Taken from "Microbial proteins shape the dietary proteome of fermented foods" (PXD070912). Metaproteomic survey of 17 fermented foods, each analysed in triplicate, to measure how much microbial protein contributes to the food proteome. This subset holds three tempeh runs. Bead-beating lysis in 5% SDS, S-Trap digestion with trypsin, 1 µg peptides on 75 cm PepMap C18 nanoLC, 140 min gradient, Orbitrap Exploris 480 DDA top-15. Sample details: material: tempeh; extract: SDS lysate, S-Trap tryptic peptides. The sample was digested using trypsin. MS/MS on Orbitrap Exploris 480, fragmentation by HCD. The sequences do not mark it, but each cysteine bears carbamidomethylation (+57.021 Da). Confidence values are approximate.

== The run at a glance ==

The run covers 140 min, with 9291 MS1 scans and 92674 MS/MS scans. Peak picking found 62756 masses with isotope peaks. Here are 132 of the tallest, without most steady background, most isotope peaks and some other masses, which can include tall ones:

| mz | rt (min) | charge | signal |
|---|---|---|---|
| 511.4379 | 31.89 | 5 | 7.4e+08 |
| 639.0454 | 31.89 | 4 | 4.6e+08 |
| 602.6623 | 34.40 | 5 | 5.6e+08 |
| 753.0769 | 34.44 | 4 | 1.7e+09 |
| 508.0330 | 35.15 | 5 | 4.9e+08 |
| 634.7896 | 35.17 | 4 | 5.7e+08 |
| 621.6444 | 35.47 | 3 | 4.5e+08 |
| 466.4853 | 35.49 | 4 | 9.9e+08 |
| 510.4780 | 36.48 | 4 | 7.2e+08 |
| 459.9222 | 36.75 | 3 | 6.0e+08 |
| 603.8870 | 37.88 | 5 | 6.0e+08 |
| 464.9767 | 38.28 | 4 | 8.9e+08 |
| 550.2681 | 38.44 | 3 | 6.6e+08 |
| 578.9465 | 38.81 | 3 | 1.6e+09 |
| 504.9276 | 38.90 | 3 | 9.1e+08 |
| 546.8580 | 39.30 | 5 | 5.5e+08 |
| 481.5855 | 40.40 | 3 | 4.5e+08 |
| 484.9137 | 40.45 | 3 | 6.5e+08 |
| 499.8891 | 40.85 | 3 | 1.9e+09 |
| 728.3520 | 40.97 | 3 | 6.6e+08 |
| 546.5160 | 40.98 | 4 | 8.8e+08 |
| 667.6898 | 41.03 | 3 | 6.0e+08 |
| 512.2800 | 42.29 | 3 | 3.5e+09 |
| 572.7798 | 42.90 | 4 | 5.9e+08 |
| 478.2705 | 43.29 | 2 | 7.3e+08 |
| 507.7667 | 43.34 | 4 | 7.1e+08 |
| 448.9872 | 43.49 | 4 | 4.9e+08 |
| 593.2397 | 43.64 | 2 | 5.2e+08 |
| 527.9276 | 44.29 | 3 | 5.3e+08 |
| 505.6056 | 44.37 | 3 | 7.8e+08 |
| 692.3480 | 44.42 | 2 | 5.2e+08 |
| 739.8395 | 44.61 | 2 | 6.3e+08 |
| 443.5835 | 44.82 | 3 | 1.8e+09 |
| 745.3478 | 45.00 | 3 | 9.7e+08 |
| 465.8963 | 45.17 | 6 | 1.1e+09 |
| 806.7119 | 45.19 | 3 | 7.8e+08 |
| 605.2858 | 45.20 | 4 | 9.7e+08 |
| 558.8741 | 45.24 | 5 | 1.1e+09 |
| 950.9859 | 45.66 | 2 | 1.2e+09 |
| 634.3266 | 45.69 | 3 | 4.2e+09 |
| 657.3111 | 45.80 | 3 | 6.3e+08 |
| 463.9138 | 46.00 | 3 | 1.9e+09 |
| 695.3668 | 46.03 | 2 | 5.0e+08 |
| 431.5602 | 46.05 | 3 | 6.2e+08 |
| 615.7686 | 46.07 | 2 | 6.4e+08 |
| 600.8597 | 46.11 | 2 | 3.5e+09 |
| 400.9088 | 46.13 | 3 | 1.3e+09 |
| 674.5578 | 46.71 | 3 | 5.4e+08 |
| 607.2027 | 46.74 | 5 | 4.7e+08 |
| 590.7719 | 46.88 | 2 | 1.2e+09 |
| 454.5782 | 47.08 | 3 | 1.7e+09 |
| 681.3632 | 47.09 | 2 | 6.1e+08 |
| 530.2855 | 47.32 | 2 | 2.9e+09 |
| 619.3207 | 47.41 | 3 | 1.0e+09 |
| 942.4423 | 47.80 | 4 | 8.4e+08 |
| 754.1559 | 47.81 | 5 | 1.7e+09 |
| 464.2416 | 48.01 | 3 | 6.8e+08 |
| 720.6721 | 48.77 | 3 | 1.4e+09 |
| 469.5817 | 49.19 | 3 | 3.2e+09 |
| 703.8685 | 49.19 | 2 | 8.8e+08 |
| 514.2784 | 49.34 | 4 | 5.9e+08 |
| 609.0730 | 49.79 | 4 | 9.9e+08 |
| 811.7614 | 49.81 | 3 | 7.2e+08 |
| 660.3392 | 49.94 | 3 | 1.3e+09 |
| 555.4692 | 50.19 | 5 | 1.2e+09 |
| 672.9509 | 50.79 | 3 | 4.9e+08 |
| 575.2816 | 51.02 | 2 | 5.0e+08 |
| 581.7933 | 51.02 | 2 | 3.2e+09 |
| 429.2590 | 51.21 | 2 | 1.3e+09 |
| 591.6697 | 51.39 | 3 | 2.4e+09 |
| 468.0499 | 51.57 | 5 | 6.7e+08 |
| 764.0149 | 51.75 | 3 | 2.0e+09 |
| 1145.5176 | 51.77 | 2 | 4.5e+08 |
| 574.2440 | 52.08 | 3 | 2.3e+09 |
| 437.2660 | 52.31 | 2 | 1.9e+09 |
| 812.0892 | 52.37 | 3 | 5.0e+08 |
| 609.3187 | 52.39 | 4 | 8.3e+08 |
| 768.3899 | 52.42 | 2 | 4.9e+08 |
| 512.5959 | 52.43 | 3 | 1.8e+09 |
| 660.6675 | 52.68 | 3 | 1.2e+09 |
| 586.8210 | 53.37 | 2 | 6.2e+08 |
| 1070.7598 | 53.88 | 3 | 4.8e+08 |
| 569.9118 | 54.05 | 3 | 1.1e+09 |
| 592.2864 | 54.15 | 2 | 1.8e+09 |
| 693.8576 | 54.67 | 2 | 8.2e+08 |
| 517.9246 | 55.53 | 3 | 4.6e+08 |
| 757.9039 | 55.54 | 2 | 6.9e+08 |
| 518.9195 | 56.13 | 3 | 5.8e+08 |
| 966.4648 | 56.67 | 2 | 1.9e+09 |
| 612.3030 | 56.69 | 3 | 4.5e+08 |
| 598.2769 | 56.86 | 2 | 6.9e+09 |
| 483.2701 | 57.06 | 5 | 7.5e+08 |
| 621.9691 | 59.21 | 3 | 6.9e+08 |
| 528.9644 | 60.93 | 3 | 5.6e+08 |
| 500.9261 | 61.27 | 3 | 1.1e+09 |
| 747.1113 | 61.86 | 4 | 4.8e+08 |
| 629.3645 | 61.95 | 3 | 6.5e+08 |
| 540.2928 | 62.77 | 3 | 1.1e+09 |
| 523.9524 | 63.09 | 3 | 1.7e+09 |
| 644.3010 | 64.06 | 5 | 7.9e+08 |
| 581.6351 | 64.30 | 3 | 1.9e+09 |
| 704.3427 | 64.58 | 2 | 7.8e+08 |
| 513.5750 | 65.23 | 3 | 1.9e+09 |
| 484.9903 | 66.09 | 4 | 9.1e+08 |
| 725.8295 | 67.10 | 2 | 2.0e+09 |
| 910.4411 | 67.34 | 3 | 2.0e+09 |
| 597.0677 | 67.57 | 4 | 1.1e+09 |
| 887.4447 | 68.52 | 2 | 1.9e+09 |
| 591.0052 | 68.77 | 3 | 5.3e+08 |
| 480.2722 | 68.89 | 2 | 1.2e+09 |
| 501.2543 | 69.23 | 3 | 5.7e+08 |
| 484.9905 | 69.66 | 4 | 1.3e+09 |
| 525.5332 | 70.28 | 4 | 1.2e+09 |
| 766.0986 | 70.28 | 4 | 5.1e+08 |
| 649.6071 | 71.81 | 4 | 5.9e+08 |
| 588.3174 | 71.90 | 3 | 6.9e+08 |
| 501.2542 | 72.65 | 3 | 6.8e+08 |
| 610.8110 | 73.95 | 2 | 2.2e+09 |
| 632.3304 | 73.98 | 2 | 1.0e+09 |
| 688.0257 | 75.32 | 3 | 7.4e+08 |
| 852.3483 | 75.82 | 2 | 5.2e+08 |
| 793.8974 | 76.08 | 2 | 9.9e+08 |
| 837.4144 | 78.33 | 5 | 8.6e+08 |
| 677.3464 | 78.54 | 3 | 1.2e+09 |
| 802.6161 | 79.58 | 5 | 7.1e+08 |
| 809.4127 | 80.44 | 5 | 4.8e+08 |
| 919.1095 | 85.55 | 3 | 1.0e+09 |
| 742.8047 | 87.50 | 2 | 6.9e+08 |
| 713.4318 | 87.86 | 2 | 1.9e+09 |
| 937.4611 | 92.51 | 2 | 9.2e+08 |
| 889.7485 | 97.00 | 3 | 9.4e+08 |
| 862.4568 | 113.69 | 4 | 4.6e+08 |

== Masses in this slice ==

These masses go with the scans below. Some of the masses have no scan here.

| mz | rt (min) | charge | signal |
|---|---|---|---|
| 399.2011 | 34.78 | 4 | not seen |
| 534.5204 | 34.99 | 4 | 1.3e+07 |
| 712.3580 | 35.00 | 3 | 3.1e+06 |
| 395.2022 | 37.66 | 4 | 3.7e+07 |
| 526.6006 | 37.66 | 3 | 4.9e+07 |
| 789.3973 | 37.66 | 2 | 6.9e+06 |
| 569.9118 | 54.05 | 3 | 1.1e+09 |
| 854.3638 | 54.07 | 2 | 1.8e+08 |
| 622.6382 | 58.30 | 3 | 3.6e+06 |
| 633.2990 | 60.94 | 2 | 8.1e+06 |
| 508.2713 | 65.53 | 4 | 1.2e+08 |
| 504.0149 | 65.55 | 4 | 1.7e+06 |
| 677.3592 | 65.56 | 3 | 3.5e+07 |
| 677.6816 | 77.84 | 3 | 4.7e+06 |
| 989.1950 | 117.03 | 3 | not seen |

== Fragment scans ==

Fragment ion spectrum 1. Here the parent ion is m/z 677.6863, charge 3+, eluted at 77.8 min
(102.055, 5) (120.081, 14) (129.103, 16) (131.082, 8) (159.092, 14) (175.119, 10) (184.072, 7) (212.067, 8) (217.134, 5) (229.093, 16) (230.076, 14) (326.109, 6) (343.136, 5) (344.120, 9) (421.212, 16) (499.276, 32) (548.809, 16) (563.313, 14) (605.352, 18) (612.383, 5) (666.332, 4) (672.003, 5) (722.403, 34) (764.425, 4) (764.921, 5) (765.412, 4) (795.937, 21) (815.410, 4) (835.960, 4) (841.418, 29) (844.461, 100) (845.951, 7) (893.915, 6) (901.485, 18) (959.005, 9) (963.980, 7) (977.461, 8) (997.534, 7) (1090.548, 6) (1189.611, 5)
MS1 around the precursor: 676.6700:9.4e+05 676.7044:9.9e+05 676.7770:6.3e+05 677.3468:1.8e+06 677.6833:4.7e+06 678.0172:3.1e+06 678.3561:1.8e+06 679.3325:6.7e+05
What each peak is: y1 175.12 | y8 997.53 | y8++ 499.28 | y9++ 548.81 | y10++ 605.35 | y12++ 722.40 | y13++ 795.94 | y14++ 844.46 | y14+++ 563.31 | y15++ 901.49 | y16++ 959.01 | b2 230.08 | b3 344.12 | y14-NH3++ 835.96 | b2-H2O 212.07 | b3-H2O 326.11 | prec-NH3+++ 672.00 | imm E 102.06 | imm F 120.08
Top candidate: NN[Deamidated]NPFSFLVPPKESQRR
Confidence: tentative, 55%
Alternatives: NNNPFSFLVPPKESQRR via the M+1 peak (speculative, 20%); N[Deamidated]NNPFSFLVPPKESQRR (speculative, 15%); NNN[Deamidated]PFSFLVPPKESQRR (speculative, 10%)

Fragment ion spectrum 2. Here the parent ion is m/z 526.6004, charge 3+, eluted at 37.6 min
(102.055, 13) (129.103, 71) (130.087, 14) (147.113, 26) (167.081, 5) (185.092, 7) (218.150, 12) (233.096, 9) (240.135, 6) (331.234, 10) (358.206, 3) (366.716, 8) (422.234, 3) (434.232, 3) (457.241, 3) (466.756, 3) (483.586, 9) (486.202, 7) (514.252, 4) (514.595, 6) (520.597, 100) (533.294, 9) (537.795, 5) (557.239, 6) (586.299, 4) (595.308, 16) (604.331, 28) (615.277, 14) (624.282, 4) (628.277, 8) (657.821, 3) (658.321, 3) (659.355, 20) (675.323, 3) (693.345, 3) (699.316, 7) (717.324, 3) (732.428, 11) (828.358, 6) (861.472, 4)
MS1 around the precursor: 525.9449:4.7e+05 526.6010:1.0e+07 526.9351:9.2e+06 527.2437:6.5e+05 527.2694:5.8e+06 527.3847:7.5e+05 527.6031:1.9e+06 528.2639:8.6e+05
What each peak is: y1 147.11 | y2 218.15 | y3 331.23 | y5 533.29 | y6 604.33 | y7 732.43 | y7++ 366.72 | y8 861.47 | y9++ 466.76 | y11++ 537.80 | y12++ 595.31 | y13++ 659.36 | y14+++ 483.59 | b7 717.32 | b12++ 624.28 | y1-H2O 129.10 | y1-NH3 130.09 | y7-NH3++ 358.21 | y8-H2O++ 422.23 | y12-H2O++ 586.30 | b4-H2O 486.20 | b5-H2O 557.24 | b6-H2O 628.28 | b7-H2O 699.32 | b8-H2O 828.36 | b10-H2O++ 514.25 | b12-H2O++ 615.28 | a1 102.06 | a2 233.10 | prec-H2O+++ 520.60
Top candidate: EMKDAAAEKASDIAK
Confidence: firm, 99%
Alternatives: none

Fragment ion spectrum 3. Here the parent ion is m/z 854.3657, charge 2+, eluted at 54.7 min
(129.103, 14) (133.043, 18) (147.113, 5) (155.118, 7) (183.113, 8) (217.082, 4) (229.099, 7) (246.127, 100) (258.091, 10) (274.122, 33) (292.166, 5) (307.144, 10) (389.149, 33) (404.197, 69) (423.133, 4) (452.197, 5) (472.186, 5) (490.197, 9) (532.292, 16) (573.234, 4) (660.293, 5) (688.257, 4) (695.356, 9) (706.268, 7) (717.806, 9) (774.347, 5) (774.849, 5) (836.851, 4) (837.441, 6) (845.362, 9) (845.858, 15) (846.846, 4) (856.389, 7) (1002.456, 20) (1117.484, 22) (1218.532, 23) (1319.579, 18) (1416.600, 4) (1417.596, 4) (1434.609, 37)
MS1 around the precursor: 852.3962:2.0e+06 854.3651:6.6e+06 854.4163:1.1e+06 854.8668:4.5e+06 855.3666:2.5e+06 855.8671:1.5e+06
What each peak is: y1 147.11 | y2 307.14 | y3 404.20 | y4 532.29 | y5 695.36 | y7 1002.46 | y8 1117.48 | y9 1218.53 | y10 1319.58 | y10++ 660.29 | y11 1434.61 | y11++ 717.81 | y12++ 774.35 | b2 274.12 | b3 389.15 | b4 490.20 | b6 706.27 | y1-H2O 129.10 | y11-H2O 1416.60 | b4-H2O 472.19 | b5-H2O 573.23 | b6-H2O 688.26 | a1 133.04 | a2 246.13 | prec-H2O++ 845.36 | prec-NH3++ 845.86 | internal-DT 217.08 | internal-PC 258.09 | internal-YK 292.17 | internal-DFC 423.13 | internal-CYK 452.20 | y12++ iso1 774.85 | y11-H2O iso1 1417.60
Top candidate: CLDTTDFCYKPCK
Confidence: firm, 99%
Alternatives: none

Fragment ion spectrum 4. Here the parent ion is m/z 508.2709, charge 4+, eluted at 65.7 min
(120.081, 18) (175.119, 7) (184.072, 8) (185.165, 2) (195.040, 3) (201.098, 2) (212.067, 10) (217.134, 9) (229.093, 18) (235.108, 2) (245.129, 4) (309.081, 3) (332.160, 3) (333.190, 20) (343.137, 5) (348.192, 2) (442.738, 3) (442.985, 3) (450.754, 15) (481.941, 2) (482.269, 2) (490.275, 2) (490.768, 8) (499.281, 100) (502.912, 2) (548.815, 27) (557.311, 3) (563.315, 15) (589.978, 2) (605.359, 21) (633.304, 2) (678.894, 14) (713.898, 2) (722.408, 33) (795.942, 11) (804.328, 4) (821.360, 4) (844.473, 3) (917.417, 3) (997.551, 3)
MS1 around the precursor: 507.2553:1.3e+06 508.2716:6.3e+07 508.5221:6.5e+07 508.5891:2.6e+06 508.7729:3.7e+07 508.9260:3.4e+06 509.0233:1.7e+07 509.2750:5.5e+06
What each peak is: y1 175.12 | y7++ 450.75 | y8 997.55 | y8++ 499.28 | y8+++ 333.19 | y9++ 548.82 | y10++ 605.36 | y11++ 678.89 | y12++ 722.41 | y12+++ 481.94 | y13++ 795.94 | y14++ 844.47 | y14+++ 563.32 | b2 229.09 | b3 343.14 | b7 821.36 | y8-H2O++ 490.28 | y8-NH3++ 490.77 | y12-NH3++ 713.90 | b2-NH3 212.07 | b7-NH3 804.33 | b8-NH3 917.42 | a2 201.10 | internal-PF-CO 217.13 | internal-FS 235.11 | internal-PF 245.13 | internal-PFS 332.16 | internal-SFL 348.19 | imm F 120.08
Top candidate: NNNPFSFLVPPKESQRR
Confidence: firm, 99%
Alternatives: none

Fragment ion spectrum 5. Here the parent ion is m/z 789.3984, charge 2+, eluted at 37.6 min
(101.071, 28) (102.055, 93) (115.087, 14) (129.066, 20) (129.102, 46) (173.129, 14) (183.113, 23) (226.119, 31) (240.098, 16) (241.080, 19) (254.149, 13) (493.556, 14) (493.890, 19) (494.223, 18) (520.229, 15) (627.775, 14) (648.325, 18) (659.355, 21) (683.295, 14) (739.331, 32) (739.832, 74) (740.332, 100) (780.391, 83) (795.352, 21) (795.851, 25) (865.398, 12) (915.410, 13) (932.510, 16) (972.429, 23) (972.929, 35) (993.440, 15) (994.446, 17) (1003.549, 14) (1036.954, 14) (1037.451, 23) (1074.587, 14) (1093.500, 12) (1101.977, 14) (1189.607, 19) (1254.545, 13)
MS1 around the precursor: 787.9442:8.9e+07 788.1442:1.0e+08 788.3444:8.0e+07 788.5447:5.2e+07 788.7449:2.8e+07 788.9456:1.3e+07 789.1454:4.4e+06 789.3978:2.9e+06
What each peak is: y9 932.51 | y10 1003.55 | y11 1074.59 | y12 1189.61 | y13++ 659.36 | y1-H2O 129.10 | a1 102.06 | prec-H2O++ 780.39
Top candidate: EMKDAAAEKASDIAK
Confidence: good, 90%
Alternatives: none

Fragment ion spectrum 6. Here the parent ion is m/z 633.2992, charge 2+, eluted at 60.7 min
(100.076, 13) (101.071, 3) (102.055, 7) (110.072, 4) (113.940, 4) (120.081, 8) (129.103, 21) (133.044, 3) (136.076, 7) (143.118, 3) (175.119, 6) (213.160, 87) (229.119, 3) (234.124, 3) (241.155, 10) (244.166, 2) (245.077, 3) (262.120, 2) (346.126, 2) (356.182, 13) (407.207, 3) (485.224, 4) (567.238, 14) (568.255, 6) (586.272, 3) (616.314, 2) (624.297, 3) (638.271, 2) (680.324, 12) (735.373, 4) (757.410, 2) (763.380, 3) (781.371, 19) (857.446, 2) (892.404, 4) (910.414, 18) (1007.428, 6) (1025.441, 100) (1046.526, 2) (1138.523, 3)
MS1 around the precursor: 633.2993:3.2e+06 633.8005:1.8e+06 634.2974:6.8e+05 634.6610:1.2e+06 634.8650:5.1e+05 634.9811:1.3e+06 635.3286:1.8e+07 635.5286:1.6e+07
What each peak is: no assignments
Top candidate: none found

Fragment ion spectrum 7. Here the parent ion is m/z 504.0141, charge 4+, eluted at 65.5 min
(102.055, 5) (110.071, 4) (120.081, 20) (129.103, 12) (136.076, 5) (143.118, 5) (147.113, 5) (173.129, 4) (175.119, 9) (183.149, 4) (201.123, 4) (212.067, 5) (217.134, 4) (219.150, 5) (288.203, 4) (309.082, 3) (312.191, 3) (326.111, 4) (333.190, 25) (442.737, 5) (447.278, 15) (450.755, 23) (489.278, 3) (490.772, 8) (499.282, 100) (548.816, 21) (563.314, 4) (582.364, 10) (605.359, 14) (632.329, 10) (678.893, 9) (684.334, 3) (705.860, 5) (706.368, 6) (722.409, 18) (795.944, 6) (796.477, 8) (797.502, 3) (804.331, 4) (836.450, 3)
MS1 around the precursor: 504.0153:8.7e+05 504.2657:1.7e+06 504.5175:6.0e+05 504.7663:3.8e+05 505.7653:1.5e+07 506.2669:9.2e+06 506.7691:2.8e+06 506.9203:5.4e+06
What each peak is: y1 175.12 | y7++ 450.76 | y8++ 499.28 | y8+++ 333.19 | y9++ 548.82 | y10++ 605.36 | y11++ 678.89 | y12++ 722.41 | y13++ 795.94 | y14+++ 563.31 | b2 212.07 | b3 326.11 | b7 804.33 | y8-NH3++ 490.77 | b3-NH3 309.08 | imm E 102.06 | imm F 120.08
Top candidate: N[Ammonia-loss]NNPFSFLVPPKESQRR
Confidence: speculative, 30%
Alternatives: NN[Ammonia-loss]NPFSFLVPPKESQRR (speculative, 30%); NNN[Ammonia-loss]PFSFLVPPKESQRR (speculative, 20%)

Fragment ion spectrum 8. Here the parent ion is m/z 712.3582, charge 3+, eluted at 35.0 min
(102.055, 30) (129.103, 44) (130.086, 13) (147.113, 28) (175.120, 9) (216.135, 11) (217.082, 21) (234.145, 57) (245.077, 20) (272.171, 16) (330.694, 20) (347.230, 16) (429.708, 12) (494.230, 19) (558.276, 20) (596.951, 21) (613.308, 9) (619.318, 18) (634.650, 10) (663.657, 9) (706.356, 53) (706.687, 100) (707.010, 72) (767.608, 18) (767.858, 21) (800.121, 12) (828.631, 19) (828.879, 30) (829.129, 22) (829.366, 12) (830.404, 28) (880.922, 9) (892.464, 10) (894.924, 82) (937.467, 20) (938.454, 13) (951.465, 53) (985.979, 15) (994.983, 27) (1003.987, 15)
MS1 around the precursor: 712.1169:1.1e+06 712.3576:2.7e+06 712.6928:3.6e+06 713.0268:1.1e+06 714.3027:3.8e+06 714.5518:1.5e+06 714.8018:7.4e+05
What each peak is: y1 147.11 | y2 234.15 | y3 347.23 | y8 892.46 | b7++ 429.71 | b8++ 494.23 | b9++ 558.28 | b14++ 830.40 | b15++ 894.92 | b16++ 951.47 | b17++ 994.98 | y1-H2O 129.10 | y1-NH3 130.09 | y2-H2O 216.14 | b17-H2O++ 985.98 | prec-H2O+++ 706.36 | prec-NH3+++ 706.69 | imm E 102.06
Top candidate: RREETGEEKQSSLEEISK
Confidence: good, 90%
Alternatives: none

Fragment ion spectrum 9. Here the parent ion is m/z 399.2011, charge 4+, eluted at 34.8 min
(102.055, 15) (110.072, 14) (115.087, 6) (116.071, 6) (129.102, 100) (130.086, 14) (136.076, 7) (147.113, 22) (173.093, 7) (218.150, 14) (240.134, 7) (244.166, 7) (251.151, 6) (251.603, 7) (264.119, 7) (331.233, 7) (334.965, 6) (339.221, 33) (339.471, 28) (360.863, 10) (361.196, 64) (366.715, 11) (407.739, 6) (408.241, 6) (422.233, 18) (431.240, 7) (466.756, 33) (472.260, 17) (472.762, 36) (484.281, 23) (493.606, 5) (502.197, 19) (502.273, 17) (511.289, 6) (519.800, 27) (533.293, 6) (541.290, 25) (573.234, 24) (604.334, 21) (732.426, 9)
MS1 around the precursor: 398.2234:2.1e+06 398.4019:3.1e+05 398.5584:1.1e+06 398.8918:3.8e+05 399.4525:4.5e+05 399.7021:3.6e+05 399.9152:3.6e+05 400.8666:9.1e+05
Compared with scan 2, this peptide measures about 16.00 Da heavier. Recurring here: scan 2's y1, y2, y3, y5, y6, y7, y7++ and y9++.
What each peak is: y1 147.11 | y2 218.15 | y3 331.23 | y5 533.29 | y6 604.33 | y7 732.43 | y7++ 366.72 | y8++ 431.24 | y9++ 466.76 | y10++ 502.27 | y1-H2O 129.10 | y1-NH3 130.09 | y8-H2O++ 422.23 | b4-H2O 502.20 | b4-H2O++ 251.60 | b5-H2O 573.23 | a1 102.06
Top candidate: EM[Oxidation]KDAAAEKASDIAK
Confidence: firm, 99%
Alternatives: none

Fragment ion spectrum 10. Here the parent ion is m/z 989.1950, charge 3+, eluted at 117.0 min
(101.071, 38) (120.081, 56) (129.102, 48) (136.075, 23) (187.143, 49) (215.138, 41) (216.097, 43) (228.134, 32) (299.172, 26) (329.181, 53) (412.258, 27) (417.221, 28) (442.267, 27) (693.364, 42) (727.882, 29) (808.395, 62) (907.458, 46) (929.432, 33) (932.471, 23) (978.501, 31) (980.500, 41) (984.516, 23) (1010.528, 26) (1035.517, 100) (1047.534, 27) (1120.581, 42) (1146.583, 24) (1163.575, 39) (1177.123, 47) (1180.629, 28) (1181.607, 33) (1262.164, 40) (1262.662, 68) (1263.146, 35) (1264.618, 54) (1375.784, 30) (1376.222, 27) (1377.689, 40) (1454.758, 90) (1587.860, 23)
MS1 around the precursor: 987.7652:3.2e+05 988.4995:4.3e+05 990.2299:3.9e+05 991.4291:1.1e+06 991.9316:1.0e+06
What each peak is: y3 417.22 | y5 693.36 | y6 808.40 | y7 907.46 | y8 978.50 | y9 1035.52 | y10 1163.58 | y11 1264.62 | y12 1377.69 | y21++ 1180.63 | y22++ 1262.16 | b2 215.14 | b3 329.18 | b4 442.27 | b14 1587.86 | a2 187.14 | internal-LN 228.13 | imm Q 101.07 | imm Y 136.08 | y22++ iso1 1262.66
Top candidate: TLNLYDILDADKLVLTQGAVDYLNQR via the M+1 peak
Confidence: firm, 99%
Alternatives: none

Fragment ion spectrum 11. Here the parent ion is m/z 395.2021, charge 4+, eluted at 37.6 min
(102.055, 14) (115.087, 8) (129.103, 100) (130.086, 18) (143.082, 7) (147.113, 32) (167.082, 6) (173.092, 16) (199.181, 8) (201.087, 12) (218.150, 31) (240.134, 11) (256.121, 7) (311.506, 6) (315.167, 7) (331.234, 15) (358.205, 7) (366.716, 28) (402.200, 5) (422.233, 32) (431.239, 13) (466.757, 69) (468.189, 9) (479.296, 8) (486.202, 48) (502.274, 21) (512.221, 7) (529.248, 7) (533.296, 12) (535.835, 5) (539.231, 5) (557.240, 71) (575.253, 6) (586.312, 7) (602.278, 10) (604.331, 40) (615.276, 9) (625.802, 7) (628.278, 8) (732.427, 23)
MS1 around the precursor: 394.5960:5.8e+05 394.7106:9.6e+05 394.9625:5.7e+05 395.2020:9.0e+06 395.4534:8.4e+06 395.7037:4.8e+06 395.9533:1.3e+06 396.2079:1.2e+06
Same neutral mass as scan 2, in a different charge state and at about the same time. Recurring here: scan 2's y1, y2, y3, y5, y6, y7, y7++ and y9++.
What each peak is: y1 147.11 | y2 218.15 | y3 331.23 | y5 533.30 | y6 604.33 | y7 732.43 | y7++ 366.72 | y8++ 431.24 | y9++ 466.76 | y9+++ 311.51 | y10++ 502.27 | b5 575.25 | y1-H2O 129.10 | y1-NH3 130.09 | y7-NH3++ 358.21 | y8-H2O++ 422.23 | b4-H2O 486.20 | b5-H2O 557.24 | b6-H2O 628.28 | b12-H2O++ 615.28 | a1 102.06 | internal-AA-CO 115.09 | internal-AA 143.08 | internal-AE-CO 173.09 | internal-AE 201.09 | internal-KDA 315.17 | internal-KASD 402.20
Top candidate: EMKDAAAEKASDIAK
Confidence: firm, 99%
Alternatives: none

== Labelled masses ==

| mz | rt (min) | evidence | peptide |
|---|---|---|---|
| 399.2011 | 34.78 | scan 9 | EM[Oxidation]KDAAAEKASDIAK |
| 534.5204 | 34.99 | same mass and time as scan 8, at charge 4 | RREETGEEKQSSLEEISK |
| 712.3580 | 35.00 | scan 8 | RREETGEEKQSSLEEISK |
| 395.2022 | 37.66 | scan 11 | EMKDAAAEKASDIAK |
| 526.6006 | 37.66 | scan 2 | EMKDAAAEKASDIAK |
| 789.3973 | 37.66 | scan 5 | EMKDAAAEKASDIAK |
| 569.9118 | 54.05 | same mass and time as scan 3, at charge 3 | CLDTTDFCYKPCK |
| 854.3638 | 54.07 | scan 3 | CLDTTDFCYKPCK |
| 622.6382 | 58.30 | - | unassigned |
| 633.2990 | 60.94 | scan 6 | unassigned |
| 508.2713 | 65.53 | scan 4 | NNNPFSFLVPPKESQRR |
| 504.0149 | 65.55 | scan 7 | N[Ammonia-loss]NNPFSFLVPPKESQRR (only a guess) |
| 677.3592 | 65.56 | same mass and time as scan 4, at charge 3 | NNNPFSFLVPPKESQRR |
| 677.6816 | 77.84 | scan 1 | NN[Deamidated]NPFSFLVPPKESQRR (modification uncertain) |
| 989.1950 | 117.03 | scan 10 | TLNLYDILDADKLVLTQGAVDYLNQR via the M+1 peak |